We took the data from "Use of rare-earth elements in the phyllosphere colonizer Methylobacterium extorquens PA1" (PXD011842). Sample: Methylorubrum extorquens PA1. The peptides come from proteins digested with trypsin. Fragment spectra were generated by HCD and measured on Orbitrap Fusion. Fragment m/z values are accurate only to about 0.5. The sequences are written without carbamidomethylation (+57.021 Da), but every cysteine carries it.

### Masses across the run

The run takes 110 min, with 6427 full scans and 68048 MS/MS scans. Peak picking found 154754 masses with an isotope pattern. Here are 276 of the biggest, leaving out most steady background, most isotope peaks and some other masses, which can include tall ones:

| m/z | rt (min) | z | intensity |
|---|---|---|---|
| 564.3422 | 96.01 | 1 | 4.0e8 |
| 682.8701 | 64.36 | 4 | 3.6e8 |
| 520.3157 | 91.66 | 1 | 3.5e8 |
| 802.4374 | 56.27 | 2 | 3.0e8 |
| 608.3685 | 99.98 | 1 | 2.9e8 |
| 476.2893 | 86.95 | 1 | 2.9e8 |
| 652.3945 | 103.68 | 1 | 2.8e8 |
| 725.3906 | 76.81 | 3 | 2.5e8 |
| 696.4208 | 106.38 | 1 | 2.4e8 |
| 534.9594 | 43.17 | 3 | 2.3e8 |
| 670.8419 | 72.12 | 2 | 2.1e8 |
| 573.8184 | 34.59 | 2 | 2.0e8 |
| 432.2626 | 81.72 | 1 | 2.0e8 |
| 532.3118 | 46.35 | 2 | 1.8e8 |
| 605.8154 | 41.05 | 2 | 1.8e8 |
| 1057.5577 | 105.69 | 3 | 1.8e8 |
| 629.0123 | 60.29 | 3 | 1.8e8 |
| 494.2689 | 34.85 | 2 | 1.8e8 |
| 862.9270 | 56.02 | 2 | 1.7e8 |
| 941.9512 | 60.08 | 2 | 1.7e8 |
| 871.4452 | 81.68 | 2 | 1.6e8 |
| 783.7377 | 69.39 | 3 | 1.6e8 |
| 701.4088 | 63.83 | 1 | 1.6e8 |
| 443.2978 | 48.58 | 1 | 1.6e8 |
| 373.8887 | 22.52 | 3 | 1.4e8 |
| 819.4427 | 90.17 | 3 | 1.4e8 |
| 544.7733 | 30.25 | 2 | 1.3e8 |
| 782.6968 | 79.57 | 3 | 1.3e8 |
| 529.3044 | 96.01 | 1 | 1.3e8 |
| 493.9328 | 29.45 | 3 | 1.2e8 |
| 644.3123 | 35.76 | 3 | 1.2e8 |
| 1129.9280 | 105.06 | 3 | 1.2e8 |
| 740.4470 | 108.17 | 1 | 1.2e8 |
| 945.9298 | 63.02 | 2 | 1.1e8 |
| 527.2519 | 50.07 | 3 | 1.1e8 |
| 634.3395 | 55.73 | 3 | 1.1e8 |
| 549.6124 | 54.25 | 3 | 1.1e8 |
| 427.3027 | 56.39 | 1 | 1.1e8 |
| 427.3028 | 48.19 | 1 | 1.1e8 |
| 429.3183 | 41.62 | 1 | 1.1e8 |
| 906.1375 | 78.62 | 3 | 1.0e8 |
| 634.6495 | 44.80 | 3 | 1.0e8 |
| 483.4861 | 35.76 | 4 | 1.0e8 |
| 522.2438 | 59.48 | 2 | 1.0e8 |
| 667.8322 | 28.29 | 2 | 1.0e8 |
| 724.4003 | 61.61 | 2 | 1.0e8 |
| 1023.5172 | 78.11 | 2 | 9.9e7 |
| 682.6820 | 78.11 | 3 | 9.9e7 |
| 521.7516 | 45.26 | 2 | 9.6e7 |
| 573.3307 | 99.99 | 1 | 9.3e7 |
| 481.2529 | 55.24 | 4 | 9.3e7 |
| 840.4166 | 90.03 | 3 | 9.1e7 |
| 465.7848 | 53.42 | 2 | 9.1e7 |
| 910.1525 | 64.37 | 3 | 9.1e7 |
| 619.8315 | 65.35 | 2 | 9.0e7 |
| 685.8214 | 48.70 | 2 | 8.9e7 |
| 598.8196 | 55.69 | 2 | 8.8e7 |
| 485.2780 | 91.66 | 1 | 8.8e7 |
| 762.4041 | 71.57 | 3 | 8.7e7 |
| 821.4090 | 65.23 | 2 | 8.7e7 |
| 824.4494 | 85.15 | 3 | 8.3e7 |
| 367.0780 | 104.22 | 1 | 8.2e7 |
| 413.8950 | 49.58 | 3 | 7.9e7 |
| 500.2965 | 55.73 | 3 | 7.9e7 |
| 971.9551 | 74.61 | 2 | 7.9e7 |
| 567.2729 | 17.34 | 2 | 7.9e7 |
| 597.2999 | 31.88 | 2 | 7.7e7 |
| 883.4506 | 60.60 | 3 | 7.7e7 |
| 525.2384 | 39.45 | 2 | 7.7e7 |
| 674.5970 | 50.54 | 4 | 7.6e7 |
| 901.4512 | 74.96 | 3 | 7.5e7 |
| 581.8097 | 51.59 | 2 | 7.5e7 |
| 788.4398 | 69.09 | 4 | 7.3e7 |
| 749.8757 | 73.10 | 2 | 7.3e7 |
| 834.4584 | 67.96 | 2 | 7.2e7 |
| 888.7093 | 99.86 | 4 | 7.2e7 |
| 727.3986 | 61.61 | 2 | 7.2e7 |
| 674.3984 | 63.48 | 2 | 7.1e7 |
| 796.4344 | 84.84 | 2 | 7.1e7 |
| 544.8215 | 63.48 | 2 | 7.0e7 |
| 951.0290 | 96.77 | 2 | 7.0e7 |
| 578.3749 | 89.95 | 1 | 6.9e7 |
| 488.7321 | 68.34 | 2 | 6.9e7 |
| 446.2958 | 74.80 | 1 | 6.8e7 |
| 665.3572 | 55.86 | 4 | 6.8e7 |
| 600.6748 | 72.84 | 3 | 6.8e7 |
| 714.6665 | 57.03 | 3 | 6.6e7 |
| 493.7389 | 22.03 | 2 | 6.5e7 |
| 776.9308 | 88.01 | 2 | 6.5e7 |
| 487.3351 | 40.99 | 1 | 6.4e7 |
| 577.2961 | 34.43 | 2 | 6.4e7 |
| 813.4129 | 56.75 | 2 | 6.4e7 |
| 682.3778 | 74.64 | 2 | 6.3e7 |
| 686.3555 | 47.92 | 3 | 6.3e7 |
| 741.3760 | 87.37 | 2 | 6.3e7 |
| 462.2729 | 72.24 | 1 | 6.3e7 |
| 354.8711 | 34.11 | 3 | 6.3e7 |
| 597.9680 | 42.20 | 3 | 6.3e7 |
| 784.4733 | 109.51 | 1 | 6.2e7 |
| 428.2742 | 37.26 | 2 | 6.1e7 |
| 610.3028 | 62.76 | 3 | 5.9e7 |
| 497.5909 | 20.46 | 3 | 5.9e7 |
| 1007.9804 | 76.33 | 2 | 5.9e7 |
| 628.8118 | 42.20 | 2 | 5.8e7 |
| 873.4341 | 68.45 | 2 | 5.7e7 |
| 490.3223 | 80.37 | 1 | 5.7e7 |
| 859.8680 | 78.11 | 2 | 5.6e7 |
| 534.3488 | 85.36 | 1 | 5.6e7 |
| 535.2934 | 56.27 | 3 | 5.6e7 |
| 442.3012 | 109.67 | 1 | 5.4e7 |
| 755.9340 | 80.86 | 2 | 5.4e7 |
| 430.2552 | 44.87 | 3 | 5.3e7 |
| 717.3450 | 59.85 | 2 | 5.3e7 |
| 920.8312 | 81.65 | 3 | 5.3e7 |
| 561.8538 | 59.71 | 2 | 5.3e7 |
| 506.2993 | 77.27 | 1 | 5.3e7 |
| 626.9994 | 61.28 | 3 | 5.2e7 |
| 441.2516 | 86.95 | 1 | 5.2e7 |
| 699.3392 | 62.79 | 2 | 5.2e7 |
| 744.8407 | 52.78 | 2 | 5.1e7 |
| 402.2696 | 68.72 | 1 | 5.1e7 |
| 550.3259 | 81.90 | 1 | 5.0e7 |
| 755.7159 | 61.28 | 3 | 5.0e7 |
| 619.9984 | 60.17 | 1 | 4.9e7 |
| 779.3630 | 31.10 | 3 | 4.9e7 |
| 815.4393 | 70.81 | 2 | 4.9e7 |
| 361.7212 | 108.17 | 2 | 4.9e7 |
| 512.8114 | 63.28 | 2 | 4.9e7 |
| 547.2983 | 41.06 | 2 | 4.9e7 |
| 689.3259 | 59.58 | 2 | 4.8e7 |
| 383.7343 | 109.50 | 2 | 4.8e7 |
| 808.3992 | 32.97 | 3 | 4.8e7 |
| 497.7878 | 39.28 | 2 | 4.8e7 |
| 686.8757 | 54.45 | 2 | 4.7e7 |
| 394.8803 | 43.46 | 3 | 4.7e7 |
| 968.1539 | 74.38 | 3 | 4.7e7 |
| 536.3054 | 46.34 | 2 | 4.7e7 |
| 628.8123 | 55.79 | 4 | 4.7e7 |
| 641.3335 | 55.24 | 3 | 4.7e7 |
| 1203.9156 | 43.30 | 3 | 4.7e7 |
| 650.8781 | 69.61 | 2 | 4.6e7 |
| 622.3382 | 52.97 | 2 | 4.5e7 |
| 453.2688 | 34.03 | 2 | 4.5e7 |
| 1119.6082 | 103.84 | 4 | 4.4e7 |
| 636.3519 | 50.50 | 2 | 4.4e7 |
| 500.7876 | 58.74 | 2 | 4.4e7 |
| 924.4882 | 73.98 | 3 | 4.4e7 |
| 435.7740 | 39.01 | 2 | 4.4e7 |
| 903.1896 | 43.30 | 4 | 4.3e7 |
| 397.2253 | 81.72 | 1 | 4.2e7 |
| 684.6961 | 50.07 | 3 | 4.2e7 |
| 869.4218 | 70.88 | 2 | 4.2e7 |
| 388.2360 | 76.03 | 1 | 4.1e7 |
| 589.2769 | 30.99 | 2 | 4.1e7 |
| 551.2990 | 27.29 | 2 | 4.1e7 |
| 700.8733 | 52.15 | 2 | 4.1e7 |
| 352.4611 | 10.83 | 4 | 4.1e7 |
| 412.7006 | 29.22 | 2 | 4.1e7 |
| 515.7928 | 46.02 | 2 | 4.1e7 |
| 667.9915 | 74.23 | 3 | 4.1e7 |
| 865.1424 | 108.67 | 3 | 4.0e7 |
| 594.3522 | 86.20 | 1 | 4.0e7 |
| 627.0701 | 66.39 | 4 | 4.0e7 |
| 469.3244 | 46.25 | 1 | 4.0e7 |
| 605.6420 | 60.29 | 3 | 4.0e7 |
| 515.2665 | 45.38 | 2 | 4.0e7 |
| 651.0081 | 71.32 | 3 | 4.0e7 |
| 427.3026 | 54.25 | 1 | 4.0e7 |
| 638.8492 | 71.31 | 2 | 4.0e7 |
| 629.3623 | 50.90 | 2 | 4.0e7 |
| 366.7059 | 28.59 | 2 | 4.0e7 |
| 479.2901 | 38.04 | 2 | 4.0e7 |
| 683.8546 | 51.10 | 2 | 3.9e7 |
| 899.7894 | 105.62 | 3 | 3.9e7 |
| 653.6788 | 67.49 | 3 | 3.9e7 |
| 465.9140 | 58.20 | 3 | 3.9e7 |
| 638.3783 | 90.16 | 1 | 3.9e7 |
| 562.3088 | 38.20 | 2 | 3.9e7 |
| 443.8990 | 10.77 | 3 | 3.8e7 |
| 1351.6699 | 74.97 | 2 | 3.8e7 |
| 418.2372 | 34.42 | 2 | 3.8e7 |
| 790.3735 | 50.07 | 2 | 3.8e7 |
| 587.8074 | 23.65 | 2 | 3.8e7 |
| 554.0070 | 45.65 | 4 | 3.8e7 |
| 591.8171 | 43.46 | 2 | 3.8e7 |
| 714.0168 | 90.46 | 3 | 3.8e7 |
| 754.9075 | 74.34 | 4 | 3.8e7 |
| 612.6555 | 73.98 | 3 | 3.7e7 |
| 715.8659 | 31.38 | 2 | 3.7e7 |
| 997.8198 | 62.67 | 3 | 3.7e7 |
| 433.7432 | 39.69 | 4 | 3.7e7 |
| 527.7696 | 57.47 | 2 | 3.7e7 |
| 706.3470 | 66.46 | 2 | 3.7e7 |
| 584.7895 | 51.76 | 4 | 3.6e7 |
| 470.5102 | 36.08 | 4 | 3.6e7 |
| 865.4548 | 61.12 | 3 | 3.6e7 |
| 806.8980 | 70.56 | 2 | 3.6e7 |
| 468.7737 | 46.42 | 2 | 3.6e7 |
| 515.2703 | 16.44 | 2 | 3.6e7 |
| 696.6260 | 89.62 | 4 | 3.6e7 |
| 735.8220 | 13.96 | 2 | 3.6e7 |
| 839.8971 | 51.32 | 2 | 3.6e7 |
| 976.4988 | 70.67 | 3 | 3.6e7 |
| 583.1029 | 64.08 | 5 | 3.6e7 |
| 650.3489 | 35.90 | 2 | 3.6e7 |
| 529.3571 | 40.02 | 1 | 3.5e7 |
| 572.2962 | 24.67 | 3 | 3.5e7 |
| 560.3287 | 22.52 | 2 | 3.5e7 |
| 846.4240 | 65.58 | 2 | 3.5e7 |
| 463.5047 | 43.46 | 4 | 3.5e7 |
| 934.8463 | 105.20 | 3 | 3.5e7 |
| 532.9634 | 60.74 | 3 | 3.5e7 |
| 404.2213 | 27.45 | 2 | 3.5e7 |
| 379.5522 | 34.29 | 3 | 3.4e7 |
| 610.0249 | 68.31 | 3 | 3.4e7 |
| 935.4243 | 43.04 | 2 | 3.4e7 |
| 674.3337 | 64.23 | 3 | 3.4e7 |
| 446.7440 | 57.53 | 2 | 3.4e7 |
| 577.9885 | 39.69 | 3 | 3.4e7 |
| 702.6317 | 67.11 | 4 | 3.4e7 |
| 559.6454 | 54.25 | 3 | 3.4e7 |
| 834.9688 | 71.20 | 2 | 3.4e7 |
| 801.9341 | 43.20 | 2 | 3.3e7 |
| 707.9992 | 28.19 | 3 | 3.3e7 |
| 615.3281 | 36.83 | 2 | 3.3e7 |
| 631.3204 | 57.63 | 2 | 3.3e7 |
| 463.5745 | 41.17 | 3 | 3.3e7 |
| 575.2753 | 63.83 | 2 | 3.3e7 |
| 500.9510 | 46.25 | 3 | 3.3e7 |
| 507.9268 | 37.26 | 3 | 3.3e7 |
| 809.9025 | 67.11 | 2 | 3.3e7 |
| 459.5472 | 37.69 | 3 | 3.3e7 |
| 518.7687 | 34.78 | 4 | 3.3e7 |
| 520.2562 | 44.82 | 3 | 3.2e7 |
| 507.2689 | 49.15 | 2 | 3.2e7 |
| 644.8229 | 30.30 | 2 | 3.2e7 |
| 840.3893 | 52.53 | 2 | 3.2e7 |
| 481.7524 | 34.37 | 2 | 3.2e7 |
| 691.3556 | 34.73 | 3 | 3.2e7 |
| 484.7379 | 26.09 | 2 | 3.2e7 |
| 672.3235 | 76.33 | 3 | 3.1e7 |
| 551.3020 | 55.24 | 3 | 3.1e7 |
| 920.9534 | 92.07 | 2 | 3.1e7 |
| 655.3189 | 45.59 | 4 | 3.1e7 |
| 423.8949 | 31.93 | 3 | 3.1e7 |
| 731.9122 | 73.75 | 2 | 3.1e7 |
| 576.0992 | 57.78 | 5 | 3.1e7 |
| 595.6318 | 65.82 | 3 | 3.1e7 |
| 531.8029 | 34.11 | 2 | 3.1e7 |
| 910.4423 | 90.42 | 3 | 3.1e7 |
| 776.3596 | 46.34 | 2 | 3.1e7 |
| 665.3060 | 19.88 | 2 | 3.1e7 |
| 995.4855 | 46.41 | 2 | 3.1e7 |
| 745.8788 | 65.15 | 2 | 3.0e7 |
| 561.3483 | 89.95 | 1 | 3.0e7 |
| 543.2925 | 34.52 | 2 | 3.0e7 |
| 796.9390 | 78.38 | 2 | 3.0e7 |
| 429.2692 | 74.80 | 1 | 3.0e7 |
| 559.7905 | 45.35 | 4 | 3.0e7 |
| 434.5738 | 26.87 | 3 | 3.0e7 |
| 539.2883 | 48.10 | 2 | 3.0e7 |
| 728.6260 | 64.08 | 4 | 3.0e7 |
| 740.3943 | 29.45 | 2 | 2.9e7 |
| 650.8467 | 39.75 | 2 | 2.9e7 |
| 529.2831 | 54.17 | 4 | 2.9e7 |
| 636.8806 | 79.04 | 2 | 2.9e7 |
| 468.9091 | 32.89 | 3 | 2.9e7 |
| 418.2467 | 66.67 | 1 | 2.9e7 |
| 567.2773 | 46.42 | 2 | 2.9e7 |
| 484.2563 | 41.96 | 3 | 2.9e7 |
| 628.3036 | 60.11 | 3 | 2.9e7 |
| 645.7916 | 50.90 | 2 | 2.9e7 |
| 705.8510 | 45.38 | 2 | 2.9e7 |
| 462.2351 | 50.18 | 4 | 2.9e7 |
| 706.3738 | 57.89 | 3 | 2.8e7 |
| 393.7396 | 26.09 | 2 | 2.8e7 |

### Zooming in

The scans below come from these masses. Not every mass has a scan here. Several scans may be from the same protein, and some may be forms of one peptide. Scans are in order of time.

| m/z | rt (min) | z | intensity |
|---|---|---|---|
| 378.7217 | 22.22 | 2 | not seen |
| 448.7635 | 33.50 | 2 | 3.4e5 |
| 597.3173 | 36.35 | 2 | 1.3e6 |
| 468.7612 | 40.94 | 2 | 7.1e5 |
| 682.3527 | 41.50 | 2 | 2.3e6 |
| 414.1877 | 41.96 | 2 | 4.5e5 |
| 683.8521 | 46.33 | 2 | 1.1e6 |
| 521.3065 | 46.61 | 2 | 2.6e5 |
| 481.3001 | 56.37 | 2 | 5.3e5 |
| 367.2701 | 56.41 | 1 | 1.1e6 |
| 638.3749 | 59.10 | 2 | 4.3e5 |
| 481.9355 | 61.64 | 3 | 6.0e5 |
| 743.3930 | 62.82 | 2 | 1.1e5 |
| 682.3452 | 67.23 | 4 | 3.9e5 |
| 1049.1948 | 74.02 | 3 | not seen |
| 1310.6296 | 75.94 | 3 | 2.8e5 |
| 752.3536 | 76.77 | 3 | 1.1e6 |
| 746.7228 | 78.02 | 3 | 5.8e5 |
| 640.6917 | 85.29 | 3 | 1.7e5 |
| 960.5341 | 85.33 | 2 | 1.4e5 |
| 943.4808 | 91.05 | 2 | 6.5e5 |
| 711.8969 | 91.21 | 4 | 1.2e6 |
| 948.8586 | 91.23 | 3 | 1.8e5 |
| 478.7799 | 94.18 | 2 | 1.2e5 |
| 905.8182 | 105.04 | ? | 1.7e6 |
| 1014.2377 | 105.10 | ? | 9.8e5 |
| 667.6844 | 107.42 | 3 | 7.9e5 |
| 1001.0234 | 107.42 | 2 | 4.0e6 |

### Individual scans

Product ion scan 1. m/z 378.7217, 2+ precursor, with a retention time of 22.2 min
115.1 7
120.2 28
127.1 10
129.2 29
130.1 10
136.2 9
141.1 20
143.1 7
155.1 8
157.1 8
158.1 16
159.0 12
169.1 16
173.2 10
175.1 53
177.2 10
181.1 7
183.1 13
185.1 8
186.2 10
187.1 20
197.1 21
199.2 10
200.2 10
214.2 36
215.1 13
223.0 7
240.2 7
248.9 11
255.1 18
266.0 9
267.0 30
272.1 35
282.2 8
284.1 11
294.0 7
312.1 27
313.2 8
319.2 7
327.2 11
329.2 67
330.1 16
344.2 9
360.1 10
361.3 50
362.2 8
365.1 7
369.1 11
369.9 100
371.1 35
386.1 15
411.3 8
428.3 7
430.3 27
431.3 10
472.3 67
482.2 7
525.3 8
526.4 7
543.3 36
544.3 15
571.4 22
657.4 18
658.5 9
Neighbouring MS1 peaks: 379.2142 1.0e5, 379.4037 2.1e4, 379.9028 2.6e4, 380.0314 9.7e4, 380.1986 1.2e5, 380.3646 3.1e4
Putative peptide: VNLTPGR, probability 0.99
Ions assigned: 175.1 = y1; 329.2 = y3; 430.3 = y4; 543.3 = y5; 272.1 = y5++; 657.4 = y6; 214.2 = b2; 327.2 = b3; 428.3 = b4; 525.3 = b5; 157.1 = y1-H2O; 197.1 = b2-NH3; 186.2 = a2; 369.9 = precursor-H2O++; 431.3 = y4 isotope; 544.3 = y5 isotope; 658.5 = y6 isotope

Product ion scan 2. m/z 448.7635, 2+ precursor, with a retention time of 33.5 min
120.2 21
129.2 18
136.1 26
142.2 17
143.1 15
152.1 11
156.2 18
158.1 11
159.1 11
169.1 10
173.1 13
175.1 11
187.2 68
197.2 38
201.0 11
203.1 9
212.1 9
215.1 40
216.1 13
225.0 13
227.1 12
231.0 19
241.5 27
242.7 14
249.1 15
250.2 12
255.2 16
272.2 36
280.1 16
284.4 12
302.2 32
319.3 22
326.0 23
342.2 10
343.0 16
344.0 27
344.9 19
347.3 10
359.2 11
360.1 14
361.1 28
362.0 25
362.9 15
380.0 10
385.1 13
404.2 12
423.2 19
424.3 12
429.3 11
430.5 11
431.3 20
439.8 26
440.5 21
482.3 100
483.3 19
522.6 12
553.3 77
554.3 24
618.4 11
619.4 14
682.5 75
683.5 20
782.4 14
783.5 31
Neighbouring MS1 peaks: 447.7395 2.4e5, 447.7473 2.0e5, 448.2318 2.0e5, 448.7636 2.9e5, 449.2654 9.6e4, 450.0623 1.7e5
Putative peptide: LTEAPLPR, probability 0.99
Ions assigned: 175.1 = y1; 272.2 = y2; 385.1 = y3; 482.3 = y4; 553.3 = y5; 682.5 = y6; 783.5 = y7; 215.1 = b2; 255.2 = y2-NH3; 197.2 = b2-H2O; 187.2 = a2; 439.8 = precursor-H2O++; 483.3 = y4 isotope; 554.3 = y5 isotope; 683.5 = y6 isotope

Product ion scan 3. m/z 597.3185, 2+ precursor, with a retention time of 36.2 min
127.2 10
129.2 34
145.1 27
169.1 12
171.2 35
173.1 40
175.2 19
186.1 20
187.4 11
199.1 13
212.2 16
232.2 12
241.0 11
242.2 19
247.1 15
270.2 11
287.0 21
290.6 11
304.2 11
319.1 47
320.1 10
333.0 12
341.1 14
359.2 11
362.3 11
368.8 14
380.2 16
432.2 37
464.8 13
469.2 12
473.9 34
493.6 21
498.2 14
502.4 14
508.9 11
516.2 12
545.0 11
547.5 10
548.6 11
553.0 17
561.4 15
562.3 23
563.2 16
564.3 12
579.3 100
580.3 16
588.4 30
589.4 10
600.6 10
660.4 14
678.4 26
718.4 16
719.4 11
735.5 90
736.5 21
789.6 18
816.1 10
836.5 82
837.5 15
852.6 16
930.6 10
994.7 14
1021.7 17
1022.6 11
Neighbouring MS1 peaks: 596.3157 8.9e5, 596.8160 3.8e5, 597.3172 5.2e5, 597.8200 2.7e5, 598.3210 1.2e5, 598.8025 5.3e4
Putative peptide: ATGQTGVFISGR, probability 0.99
Ions assigned: 175.2 = y1; 232.2 = y2; 319.1 = y3; 432.2 = y4; 579.3 = y5; 678.4 = y6; 735.5 = y7; 836.5 = y8; 173.1 = b2; 516.2 = b6; 561.4 = y5-H2O; 660.4 = y6-H2O; 718.4 = y7-NH3; 473.9 = y9-H2O++; 212.2 = b3-H2O; 341.1 = b4-NH3; 498.2 = b6-H2O; 145.1 = a2; 562.3 = y5-NH3 or y11++; 588.4 = precursor-H2O++; 580.3 = y5 isotope; 736.5 = y7 isotope; 837.5 = y8 isotope

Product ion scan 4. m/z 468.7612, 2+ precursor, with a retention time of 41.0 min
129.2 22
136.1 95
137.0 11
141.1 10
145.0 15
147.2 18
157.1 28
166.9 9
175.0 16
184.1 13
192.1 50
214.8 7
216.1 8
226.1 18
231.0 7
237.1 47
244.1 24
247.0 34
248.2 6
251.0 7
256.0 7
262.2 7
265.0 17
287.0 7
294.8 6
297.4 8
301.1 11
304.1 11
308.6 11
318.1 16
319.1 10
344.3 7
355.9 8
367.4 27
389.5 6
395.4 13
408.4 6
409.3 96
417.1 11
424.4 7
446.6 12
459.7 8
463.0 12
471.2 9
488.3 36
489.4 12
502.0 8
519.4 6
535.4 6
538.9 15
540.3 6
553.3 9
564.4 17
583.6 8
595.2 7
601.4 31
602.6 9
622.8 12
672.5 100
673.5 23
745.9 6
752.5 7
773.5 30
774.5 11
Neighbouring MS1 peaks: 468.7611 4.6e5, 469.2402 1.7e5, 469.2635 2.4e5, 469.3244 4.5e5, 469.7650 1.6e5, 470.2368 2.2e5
Putative peptide: YTALALER, probability 0.99
Ions assigned: 175.0 = y1; 304.1 = y2; 417.1 = y3; 488.3 = y4; 601.4 = y5; 672.5 = y6; 773.5 = y7; 157.1 = y1-H2O; 318.1 = b3-H2O; 237.1 = a2; 459.7 = precursor-H2O++; 489.4 = y4 isotope; 602.6 = y5 isotope; 673.5 = y6 isotope; 774.5 = y7 isotope

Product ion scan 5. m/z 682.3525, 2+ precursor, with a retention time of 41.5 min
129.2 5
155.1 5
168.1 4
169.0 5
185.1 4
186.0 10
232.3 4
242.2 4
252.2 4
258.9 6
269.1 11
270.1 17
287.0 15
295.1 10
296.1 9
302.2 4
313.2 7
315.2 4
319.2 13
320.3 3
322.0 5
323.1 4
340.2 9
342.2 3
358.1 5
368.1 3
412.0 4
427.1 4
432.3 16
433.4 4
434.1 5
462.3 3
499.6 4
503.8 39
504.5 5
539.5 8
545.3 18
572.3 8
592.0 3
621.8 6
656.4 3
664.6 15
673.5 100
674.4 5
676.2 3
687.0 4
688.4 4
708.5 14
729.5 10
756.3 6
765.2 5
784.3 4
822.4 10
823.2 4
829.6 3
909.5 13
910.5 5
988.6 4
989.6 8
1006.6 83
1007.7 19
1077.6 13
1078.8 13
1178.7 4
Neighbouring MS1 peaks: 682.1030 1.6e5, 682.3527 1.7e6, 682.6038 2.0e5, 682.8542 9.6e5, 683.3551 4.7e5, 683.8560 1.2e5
Putative peptide: QGTAPSNYIISGR, probability 0.99
Ions assigned: 232.3 = y2; 319.2 = y3; 432.3 = y4; 545.3 = y5; 708.5 = y6; 822.4 = y7; 909.5 = y8; 1006.6 = y9; 503.8 = y9++; 1077.6 = y10; 539.5 = y10++; 1178.7 = y11; 186.0 = b2; 287.0 = b3; 358.1 = b4; 656.4 = b7; 302.2 = y3-NH3; 988.6 = y9-H2O; 989.6 = y9-NH3; 168.1 = b2-H2O; 169.0 = b2-NH3; 269.1 = b3-H2O; 270.1 = b3-NH3; 340.2 = b4-H2O; 673.5 = precursor-H2O++; 433.4 = y4 isotope; 910.5 = y8 isotope; 1007.7 = y9 isotope

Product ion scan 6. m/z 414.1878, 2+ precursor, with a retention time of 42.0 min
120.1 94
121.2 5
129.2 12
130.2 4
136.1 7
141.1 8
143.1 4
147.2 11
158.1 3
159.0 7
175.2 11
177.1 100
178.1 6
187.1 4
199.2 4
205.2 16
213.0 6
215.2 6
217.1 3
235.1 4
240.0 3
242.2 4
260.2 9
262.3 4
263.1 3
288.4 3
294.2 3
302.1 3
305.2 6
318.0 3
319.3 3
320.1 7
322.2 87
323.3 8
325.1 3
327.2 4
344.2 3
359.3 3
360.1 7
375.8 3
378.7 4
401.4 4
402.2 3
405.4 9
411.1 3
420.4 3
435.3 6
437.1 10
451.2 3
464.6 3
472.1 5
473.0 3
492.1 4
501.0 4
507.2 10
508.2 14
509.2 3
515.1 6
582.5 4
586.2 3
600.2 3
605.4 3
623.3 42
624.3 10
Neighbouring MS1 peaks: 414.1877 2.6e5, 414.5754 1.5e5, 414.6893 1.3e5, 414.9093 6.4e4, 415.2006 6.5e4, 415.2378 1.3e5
Putative peptide: GFDADFR, probability 0.80
Ions assigned: 175.2 = y1; 322.2 = y2; 437.1 = y3; 508.2 = y4; 623.3 = y5; 205.2 = b2; 320.1 = b3; 158.1 = y1-NH3; 305.2 = y2-NH3; 187.1 = b2-H2O; 302.1 = b3-H2O; 177.1 = a2; 405.4 = precursor-H2O++; 120.1 = imm F; 509.2 = y4 isotope; 624.3 = y5 isotope

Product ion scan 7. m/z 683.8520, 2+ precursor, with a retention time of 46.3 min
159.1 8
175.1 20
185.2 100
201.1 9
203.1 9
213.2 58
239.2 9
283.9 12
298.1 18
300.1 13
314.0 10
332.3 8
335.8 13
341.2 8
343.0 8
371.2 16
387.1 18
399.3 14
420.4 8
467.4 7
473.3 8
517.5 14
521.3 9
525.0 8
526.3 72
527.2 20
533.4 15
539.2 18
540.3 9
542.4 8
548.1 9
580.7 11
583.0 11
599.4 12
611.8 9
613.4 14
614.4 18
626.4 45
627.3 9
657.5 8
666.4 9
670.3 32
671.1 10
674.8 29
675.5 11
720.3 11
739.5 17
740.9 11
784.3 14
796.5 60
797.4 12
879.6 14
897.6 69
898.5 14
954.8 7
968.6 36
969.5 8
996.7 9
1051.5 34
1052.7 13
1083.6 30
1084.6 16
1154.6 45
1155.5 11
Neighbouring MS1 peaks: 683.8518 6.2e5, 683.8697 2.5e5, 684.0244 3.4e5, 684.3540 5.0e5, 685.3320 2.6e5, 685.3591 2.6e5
Putative peptide: VLADATGLSSYNR, probability 0.99
Ions assigned: 175.1 = y1; 539.2 = y4; 626.4 = y5; 739.5 = y6; 796.5 = y7; 897.6 = y8; 968.6 = y9; 1083.6 = y10; 542.4 = y10++; 1154.6 = y11; 213.2 = b2; 399.3 = b4; 521.3 = y4-H2O; 185.2 = a2; 371.2 = a4; 674.8 = precursor-H2O++; 627.3 = y5 isotope; 797.4 = y7 isotope; 898.5 = y8 isotope; 969.5 = y9 isotope; 1084.6 = y10 isotope; 1155.5 = y11 isotope

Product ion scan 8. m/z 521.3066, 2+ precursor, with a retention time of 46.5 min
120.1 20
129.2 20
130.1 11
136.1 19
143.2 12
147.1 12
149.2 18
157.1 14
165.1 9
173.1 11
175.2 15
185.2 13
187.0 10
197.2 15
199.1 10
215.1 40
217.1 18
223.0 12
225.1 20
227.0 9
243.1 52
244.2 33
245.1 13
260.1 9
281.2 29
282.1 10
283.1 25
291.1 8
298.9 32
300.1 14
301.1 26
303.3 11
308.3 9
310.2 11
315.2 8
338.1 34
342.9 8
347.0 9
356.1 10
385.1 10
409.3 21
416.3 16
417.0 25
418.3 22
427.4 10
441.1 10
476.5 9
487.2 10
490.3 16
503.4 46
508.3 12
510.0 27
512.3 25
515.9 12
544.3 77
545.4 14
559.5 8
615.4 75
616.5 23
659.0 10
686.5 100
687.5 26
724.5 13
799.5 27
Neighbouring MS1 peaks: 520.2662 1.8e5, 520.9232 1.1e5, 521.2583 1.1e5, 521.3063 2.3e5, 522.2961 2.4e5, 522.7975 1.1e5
Putative peptide: ELIAAGALQR, probability 0.99
Ions assigned: 175.2 = y1; 303.3 = y2; 416.3 = y3; 487.2 = y4; 544.3 = y5; 615.4 = y6; 308.3 = y6++; 686.5 = y7; 799.5 = y8; 243.1 = b2; 427.4 = b4; 225.1 = b2-H2O; 338.1 = b3-H2O; 409.3 = b4-H2O; 215.1 = a2; 512.3 = precursor-H2O++; 545.4 = y5 isotope; 616.5 = y6 isotope; 687.5 = y7 isotope

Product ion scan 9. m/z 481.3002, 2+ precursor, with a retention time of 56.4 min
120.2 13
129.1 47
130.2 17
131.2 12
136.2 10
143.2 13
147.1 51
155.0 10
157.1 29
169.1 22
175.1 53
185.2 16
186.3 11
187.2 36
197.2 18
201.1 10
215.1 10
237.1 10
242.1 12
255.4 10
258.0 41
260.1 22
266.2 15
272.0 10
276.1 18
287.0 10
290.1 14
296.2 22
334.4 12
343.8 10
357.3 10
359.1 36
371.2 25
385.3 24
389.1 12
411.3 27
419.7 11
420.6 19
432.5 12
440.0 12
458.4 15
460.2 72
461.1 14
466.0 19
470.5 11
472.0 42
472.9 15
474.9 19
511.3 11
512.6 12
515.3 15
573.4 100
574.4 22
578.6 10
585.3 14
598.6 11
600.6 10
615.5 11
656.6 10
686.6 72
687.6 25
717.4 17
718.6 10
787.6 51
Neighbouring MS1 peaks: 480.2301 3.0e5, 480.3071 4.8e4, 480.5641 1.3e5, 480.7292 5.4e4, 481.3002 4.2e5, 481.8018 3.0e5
Putative peptide: SSTLLTVLK, probability 0.99
Ions assigned: 260.1 = y2; 359.1 = y3; 460.2 = y4; 573.4 = y5; 686.6 = y6; 343.8 = y6++; 787.6 = y7; 175.1 = b2; 276.1 = b3; 389.1 = b4; 129.1 = y1-H2O; 242.1 = y2-H2O; 157.1 = b2-H2O; 258.0 = b3-H2O; 371.2 = b4-H2O; 585.3 = b6-H2O; 147.1 = y1 or a2; 472.0 = precursor-H2O++; 461.1 = y4 isotope; 574.4 = y5 isotope; 687.6 = y6 isotope

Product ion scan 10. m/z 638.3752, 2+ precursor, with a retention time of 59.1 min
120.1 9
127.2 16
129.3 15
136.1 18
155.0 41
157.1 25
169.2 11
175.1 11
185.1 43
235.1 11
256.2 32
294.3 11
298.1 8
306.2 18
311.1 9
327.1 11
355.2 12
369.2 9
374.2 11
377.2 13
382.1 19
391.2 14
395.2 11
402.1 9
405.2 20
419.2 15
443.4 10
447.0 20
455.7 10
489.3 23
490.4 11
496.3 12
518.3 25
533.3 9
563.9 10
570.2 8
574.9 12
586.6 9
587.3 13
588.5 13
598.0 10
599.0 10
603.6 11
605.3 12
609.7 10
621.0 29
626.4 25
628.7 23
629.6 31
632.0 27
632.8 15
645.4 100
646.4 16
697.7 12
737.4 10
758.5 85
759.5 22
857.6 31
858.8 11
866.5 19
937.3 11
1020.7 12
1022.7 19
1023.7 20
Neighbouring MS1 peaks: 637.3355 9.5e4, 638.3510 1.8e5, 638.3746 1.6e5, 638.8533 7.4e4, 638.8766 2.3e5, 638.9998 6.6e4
Putative peptide: IAAYVIGVSVQR, probability 0.99
Ions assigned: 175.1 = y1; 489.3 = y4; 588.5 = y5; 645.4 = y6; 758.5 = y7; 857.6 = y8; 1020.7 = y9; 185.1 = b2; 256.2 = b3; 419.2 = b4; 518.3 = b5; 391.2 = a4; 157.1 = a2 or y1-H2O; 629.6 = precursor-H2O++; 136.1 = imm Y; 646.4 = y6 isotope; 759.5 = y7 isotope; 858.8 = y8 isotope

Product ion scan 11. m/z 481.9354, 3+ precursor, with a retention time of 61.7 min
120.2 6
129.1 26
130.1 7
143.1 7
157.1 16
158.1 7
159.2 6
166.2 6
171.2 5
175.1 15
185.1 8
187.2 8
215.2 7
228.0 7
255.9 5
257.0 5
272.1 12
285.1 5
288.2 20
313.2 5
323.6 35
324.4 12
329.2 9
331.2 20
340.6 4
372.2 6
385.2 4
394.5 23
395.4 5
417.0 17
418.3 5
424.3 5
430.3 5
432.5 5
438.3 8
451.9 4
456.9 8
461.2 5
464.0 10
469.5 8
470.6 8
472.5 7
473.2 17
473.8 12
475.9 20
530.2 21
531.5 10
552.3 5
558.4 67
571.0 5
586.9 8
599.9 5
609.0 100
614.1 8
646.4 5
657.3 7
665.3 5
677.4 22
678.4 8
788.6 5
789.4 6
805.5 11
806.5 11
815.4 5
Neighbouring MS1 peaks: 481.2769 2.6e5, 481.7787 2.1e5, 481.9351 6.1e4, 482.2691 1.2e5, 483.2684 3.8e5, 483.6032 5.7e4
Putative peptide: GGLTGILADSLDRR, probability 0.99
Ions assigned: 175.1 = y1; 331.2 = y2; 646.4 = y5; 323.6 = y5++; 417.0 = y7++; 473.2 = y8++; 530.2 = y9++; 558.4 = y10++; 609.0 = y11++; 228.0 = b3; 329.2 = b4; 157.1 = y1-H2O; 313.2 = y2-H2O; 475.9 = precursor-H2O+++

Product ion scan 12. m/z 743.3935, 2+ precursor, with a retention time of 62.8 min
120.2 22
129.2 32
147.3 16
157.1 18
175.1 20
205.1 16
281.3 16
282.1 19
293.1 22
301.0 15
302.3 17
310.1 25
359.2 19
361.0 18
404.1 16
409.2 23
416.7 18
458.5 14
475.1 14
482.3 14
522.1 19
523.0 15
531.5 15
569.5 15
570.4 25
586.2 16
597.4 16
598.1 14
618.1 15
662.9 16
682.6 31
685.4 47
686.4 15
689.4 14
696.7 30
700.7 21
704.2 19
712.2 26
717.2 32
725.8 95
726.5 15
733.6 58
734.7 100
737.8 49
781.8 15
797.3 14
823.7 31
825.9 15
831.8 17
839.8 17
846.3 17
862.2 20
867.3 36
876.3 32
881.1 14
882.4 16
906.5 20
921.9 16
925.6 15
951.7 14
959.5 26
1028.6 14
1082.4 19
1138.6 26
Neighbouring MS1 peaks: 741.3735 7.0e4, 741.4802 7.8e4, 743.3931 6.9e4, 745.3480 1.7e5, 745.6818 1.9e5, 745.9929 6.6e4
Putative peptide: FGAQMQSTLIVYK, probability 0.99
Ions assigned: 147.3 = y1; 310.1 = y2; 409.2 = y3; 522.1 = y4; 823.7 = y7; 951.7 = y8; 205.1 = b2; 404.1 = b4; 129.2 = y1-H2O; 293.1 = y2-NH3; 734.7 = precursor-H2O++

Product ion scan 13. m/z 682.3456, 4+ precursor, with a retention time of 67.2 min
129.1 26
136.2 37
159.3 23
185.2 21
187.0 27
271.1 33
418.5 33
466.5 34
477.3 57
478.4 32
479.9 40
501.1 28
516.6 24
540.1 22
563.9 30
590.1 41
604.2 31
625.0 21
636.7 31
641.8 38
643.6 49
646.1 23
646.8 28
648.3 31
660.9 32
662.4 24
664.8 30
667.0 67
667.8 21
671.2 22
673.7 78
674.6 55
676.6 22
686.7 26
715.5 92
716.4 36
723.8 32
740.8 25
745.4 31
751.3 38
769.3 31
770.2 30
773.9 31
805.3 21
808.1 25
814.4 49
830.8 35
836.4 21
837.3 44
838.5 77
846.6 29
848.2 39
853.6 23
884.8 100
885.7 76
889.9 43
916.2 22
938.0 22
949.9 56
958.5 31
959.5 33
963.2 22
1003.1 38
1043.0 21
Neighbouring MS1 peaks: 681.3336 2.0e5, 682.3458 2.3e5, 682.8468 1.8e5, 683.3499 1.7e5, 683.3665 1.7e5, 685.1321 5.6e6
Putative peptide: DVAGHIHVEPGNAPFGFRPVYFSGR, probability 0.90
Ions assigned: 715.5 = y12++; 751.3 = y13++; 501.1 = y13+++; 808.1 = y14++; 836.4 = y15++; 884.8 = y16++; 949.9 = y17++; 838.5 = y23+++; 958.5 = b9; 187.0 = a2; 136.2 = imm Y

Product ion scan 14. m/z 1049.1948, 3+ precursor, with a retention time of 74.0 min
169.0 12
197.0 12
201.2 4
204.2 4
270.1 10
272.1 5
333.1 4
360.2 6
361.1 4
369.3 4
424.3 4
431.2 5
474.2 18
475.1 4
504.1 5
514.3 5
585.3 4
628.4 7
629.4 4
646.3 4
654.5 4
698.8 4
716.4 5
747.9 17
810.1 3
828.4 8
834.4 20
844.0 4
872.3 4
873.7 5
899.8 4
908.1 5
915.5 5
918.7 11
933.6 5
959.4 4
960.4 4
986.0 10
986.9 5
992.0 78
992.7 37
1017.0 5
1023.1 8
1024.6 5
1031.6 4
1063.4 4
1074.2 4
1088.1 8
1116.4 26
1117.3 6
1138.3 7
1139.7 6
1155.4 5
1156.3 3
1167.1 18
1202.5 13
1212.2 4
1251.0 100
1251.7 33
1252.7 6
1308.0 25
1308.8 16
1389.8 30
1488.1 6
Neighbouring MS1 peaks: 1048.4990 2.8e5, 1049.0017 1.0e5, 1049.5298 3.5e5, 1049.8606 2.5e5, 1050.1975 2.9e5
Putative peptide: TAPVYNPATGEETGAVALASRDEVEAAVASAK, probability 0.90
Ions assigned: 844.0 = y17++; 1023.1 = y21++; 1116.4 = y23++; 1251.0 = y26++; 834.4 = y26+++; 1308.0 = y27++; 992.0 = y30+++; 270.1 = b3; 369.3 = b4; 646.3 = b6; 915.5 = b9; 201.2 = y2-NH3; 986.0 = y30-H2O+++; 514.3 = b5-H2O; 628.4 = b6-H2O; 1202.5 = y25++ or a12

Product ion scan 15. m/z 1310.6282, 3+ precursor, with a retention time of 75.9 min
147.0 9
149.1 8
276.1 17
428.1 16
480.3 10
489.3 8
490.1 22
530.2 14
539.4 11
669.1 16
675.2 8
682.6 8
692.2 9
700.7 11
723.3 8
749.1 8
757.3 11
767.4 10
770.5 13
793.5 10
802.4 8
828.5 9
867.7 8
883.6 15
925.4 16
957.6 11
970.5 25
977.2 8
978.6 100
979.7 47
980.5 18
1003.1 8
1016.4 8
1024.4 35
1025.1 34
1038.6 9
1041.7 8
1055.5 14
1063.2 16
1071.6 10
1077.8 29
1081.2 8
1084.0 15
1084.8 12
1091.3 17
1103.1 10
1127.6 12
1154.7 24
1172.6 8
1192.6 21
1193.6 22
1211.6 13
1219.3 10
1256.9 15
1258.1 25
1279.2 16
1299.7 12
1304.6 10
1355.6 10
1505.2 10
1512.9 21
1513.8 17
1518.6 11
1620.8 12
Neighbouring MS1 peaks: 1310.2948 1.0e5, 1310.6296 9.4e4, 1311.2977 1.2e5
Putative peptide: no peptide assigned

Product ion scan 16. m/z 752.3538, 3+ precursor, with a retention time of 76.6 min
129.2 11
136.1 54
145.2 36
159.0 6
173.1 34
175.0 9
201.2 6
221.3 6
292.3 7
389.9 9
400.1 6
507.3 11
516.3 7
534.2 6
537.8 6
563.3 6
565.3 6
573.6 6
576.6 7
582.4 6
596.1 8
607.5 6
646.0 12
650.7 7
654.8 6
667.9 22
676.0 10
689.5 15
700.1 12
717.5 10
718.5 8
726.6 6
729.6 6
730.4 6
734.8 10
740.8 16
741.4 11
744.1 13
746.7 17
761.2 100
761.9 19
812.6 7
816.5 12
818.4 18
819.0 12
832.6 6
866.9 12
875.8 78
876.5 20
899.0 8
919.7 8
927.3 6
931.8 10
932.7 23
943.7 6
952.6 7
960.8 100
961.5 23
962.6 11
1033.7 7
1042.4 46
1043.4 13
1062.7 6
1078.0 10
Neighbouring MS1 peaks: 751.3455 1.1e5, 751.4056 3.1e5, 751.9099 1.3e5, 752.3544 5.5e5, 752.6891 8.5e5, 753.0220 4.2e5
Putative peptide: TAYGINDWRPEWCVGQFR, probability 0.99
Ions assigned: 175.0 = y1; 507.3 = y4; 952.6 = y7; 667.9 = y10++; 761.2 = y11++; 818.4 = y12++; 875.8 = y13++; 931.8 = y14++; 960.8 = y15++; 1042.4 = y16++; 173.1 = b2; 816.5 = b13-H2O++; 145.2 = a2; 746.7 = precursor-H2O+++; 136.1 = imm Y; 159.0 = imm W

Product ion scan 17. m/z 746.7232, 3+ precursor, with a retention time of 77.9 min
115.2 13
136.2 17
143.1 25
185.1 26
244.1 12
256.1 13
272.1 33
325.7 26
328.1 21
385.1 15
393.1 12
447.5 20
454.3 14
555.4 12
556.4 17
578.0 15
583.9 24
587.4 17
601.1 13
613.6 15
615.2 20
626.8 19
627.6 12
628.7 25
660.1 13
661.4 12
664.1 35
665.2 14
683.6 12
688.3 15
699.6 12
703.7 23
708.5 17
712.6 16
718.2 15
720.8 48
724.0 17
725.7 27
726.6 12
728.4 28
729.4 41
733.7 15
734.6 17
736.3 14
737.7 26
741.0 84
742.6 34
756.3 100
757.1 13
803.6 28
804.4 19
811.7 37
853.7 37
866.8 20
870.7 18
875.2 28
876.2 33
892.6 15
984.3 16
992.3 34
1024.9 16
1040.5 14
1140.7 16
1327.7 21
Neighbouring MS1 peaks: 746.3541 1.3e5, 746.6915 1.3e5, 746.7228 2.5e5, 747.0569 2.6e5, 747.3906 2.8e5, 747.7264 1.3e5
Putative peptide: AALSEQQAIADTFHEAGLIPR, probability 0.99
Ions assigned: 272.1 = y2; 385.1 = y3; 555.4 = y5; 892.6 = y8; 1140.7 = y10; 628.7 = y11++; 664.1 = y12++; 720.8 = y13++; 756.3 = y14++; 992.3 = y18++; 699.6 = y19+++; 143.1 = b2; 256.1 = b3; 728.4 = b7; 742.6 = b14++; 984.3 = b19++; 454.3 = b5-H2O; 741.0 = precursor-H2O+++

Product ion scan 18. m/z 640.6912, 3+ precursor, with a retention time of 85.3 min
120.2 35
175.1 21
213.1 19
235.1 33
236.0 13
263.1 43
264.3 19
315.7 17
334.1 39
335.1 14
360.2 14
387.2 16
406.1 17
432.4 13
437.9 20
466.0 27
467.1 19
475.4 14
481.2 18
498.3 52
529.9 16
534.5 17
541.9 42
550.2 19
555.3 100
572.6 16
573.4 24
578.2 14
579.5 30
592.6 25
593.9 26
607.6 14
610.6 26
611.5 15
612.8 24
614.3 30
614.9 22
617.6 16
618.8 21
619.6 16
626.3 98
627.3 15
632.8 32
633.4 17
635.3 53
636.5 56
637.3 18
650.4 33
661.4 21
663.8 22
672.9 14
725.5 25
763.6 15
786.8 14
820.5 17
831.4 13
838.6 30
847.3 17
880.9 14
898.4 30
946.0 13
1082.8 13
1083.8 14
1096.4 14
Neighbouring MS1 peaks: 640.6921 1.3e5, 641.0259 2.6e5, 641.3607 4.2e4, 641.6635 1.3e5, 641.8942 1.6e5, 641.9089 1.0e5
Putative peptide: YVAVPGDPVIAIVAGPPER, probability 0.99
Ions assigned: 175.1 = y1; 498.3 = y4; 555.3 = y5; 626.3 = y6; 725.5 = y7; 838.6 = y8; 263.1 = b2; 334.1 = b3; 898.4 = b9; 1082.8 = b11; 541.9 = b11++; 481.2 = y4-NH3; 235.1 = a2; 820.5 = y8-H2O or y17-H2O++; 627.3 = y6 isotope

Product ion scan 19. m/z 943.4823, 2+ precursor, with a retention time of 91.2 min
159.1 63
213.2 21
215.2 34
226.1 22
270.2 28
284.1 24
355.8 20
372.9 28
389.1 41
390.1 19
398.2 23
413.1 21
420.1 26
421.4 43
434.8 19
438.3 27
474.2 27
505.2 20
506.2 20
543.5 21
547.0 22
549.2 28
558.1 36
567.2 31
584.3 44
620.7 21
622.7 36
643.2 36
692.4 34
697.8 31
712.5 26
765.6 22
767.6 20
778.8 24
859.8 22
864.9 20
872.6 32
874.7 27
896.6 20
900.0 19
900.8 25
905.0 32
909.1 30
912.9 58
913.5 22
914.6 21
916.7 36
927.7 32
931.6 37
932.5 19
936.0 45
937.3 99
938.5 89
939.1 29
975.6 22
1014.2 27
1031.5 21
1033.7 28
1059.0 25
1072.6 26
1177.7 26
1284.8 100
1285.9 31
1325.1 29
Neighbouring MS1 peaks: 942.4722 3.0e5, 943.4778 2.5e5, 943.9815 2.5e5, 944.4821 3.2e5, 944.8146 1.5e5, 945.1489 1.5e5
Putative peptide: SVGETQPEWIEQLLEK, probability 0.90
Ions assigned: 389.1 = y3; 872.6 = y7; 1284.8 = y10; 643.2 = y10++; 900.0 = y15++; 474.2 = b5; 226.1 = b3-H2O; 584.3 = b6-H2O; 1285.9 = y10 isotope

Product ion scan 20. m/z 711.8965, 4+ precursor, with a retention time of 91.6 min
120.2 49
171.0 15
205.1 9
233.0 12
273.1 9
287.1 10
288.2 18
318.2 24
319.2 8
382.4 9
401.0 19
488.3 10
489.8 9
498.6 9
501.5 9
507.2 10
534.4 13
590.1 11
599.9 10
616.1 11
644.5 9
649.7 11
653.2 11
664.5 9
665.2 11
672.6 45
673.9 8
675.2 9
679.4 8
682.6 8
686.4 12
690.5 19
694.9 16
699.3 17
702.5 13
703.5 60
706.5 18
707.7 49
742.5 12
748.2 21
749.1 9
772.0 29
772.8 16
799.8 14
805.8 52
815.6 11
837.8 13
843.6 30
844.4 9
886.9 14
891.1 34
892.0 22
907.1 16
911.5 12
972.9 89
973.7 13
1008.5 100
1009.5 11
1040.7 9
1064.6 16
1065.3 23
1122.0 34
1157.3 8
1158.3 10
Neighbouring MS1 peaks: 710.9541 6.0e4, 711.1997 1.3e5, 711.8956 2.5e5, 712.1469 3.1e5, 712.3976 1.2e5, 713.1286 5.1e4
Putative peptide: IGFLTANLAYGLERPELADALKAEIR, probability 0.99
Ions assigned: 288.2 = y2; 488.3 = y4; 401.0 = y7++; 891.1 = y16++; 972.9 = y17++; 1008.5 = y18++; 672.6 = y18+++; 1122.0 = y20++; 1157.3 = y21++; 843.6 = y23+++; 911.5 = y25+++; 171.0 = b2; 318.2 = b3; 682.6 = b13++; 805.8 = y22+++ or y14++; 1064.6 = b10 or y19++; 707.7 = precursor-H2O++++; 120.2 = imm F

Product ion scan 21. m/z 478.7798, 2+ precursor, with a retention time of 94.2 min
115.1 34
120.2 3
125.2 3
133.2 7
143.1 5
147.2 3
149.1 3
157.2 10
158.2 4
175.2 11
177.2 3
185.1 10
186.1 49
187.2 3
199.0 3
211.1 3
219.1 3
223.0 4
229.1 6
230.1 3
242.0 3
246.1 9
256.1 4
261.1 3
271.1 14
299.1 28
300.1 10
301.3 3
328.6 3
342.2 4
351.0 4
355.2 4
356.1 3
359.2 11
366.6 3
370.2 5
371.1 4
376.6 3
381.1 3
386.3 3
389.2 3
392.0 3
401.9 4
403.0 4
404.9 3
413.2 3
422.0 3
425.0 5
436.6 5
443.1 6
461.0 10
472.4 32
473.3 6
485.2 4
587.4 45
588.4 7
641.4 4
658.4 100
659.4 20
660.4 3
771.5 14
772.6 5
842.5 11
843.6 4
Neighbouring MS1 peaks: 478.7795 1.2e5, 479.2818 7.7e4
Putative peptide: GQIVEALAR, probability 0.99
Ions assigned: 175.2 = y1; 246.1 = y2; 359.2 = y3; 658.4 = y6; 771.5 = y7; 186.1 = b2; 299.1 = b3; 157.2 = y1-H2O; 229.1 = y2-NH3; 342.2 = y3-NH3; 641.4 = y6-NH3; 271.1 = a3; 659.4 = y6 isotope; 772.6 = y7 isotope

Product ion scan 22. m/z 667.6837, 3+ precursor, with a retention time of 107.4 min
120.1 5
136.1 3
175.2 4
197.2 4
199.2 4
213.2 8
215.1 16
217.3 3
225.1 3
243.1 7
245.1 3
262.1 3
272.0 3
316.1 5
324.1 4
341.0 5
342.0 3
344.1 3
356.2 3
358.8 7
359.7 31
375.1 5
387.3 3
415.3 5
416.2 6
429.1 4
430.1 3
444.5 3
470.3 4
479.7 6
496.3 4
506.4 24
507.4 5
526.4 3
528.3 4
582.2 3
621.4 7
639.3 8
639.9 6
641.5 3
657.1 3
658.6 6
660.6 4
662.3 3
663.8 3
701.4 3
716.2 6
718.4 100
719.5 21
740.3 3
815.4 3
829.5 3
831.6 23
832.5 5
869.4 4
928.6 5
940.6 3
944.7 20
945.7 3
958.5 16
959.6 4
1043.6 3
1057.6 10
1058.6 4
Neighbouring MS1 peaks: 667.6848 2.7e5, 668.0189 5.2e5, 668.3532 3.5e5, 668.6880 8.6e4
Putative peptide: EIVGDEPFAVLLPDMLSR, probability 0.99
Ions assigned: 175.2 = y1; 506.4 = y4; 621.4 = y5; 718.4 = y6; 359.7 = y6++; 831.6 = y7; 944.7 = y8; 1043.6 = y9; 243.1 = b2; 958.5 = b9; 1057.6 = b10; 701.4 = y6-NH3; 225.1 = b2-H2O; 496.3 = b5-H2O; 869.4 = b8-H2O; 940.6 = b9-H2O; 215.1 = a2; 120.1 = imm F; 507.4 = y4 isotope; 719.5 = y6 isotope; 832.5 = y7 isotope; 945.7 = y8 isotope; 959.6 = b9 isotope; 1058.6 = b10 isotope

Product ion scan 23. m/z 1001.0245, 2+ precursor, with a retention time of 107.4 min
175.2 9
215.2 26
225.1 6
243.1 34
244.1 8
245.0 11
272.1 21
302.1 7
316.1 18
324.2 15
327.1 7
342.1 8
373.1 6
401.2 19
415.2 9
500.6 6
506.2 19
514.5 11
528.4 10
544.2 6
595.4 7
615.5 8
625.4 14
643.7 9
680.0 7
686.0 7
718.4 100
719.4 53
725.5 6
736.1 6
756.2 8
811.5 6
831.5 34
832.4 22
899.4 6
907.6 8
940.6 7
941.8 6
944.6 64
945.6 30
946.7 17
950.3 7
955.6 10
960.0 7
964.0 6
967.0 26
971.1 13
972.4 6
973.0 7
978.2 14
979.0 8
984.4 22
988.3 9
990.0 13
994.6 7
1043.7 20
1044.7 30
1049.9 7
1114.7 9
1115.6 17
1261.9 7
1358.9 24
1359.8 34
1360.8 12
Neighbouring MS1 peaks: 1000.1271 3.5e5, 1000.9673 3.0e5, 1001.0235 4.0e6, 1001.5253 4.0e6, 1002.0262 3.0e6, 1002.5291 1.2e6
Same neutral mass as scan 22, at another charge and at about the same time. Recurring here: that scan's b2, y1, y4, y6, y7, y8 and y9.
Putative peptide: EIVGDEPFAVLLPDMLSR, probability 0.99
Ions assigned: 175.2 = y1; 506.2 = y4; 718.4 = y6; 831.5 = y7; 944.6 = y8; 1043.7 = y9; 1114.7 = y10; 1261.9 = y11; 1358.9 = y12; 680.0 = y12++; 243.1 = b2; 342.1 = b3; 225.1 = b2-H2O; 324.2 = b3-H2O; 625.4 = b6-H2O; 940.6 = b9-H2O; 215.2 = a2; 615.5 = a6; 719.4 = y6 isotope; 832.4 = y7 isotope; 945.6 = y8 isotope

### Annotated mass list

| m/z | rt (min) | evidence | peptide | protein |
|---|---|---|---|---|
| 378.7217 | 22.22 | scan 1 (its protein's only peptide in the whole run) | VNLTPGR | DeoR/GlpR transcriptional regulator (A0A1P8QIQ2) (rests on one peptide) |
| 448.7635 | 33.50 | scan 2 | LTEAPLPR | DUF3604 domain-containing protein (A0AAX3WC66) |
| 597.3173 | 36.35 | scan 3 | ATGQTGVFISGR | EBNA-1 nuclear protein (A0A2N9AR03) |
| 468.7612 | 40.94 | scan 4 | YTALALER | EBNA-1 nuclear protein (A0A2N9AR03) |
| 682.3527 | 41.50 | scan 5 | QGTAPSNYIISGR | galU |
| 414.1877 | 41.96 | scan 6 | GFDADFR (uncertain) | EBNA-1 nuclear protein (A0A2N9AR03), if the peptide is right |
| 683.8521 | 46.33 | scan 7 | VLADATGLSSYNR | Putative aliphatic sulfonates-binding protein (A0AAX3WB64) |
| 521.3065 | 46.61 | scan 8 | ELIAAGALQR | DUF3604 domain-containing protein (A0AAX3WC66) |
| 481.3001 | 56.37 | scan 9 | SSTLLTVLK | Putative aliphatic sulfonates-binding protein (A0AAX3WB64) |
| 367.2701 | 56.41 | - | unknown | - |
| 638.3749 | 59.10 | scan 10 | IAAYVIGVSVQR | Uncharacterized protein (A0AAX3W9G2) |
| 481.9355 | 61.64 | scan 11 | GGLTGILADSLDRR | DUF3604 domain-containing protein (A0AAX3WC66) |
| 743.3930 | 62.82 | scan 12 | FGAQMQSTLIVYK | Thioredoxin family protein (A0AAX3WMF5) |
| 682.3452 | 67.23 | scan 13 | DVAGHIHVEPGNAPFGFRPVYFSGR | DUF3604 domain-containing protein (A0AAX3WC66) |
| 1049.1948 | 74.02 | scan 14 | TAPVYNPATGEETGAVALASRDEVEAAVASAK | methylmalonate-semialdehyde dehydrogenase (CoA acylating) (A0AAX3WID3) |
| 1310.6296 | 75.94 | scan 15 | unknown | - |
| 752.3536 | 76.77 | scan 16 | TAYGINDWRPEWCVGQFR | EBNA-1 nuclear protein (A0A2N9AR03) |
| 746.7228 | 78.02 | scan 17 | AALSEQQAIADTFHEAGLIPR | Putative aliphatic sulfonates-binding protein (A0AAX3WB64) |
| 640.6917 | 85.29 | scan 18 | YVAVPGDPVIAIVAGPPER | DUF3604 domain-containing protein (A0AAX3WC66) |
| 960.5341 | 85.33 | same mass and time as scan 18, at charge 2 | YVAVPGDPVIAIVAGPPER | DUF3604 domain-containing protein (A0AAX3WC66) |
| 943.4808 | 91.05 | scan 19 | SVGETQPEWIEQLLEK | Thioredoxin family protein (A0AAX3WMF5) |
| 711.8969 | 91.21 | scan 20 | IGFLTANLAYGLERPELADALKAEIR | galU |
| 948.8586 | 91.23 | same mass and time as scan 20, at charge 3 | IGFLTANLAYGLERPELADALKAEIR | galU |
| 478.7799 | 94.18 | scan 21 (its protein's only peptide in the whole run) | GQIVEALAR | Uncharacterized protein (A0A2N9AYP9) (rests on one peptide) |
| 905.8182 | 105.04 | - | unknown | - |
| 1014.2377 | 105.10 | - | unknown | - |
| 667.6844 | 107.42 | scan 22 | EIVGDEPFAVLLPDMLSR | galU |
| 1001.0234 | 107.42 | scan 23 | EIVGDEPFAVLLPDMLSR | galU |

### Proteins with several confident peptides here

- Scans 2, 8, 11, 13 and 18: 5 peptides of DUF3604 domain-containing protein (KEC54_18385, A0AAX3WC66, Methylorubrum extorquens). These scans cover residues 180-198, 514-527, 719-728 and 742-774 of its 802 residues.
- Scans 3, 4 and 16: 3 peptides of EBNA-1 nuclear protein (TK0001_3127, A0A2N9AR03, Methylorubrum extorquens). These scans cover residues 22-39, 155-162 and 175-186 of its 336 residues. Scan 6 may belong here too.
- Scans 5, 20, 22 and 23: 3 peptides of UTP--glucose-1-phosphate uridylyltransferase (galU, A0A2N9AP30, Methylorubrum extorquens). These scans cover residues 125-142, 197-209 and 262-287 of its 293 residues.
- Scans 7, 9 and 17: 3 peptides of Putative aliphatic sulfonates-binding protein (KEC54_18405, A0AAX3WB64, Methylorubrum extorquens). These scans cover residues 41-49, 203-215 and 285-305 of its 322 residues.
- Scans 12 and 19: 2 peptides of Thioredoxin family protein (KEC54_10070, A0AAX3WMF5, Methylorubrum extorquens). These scans cover residues 94-106 and 114-129 of its 131 residues.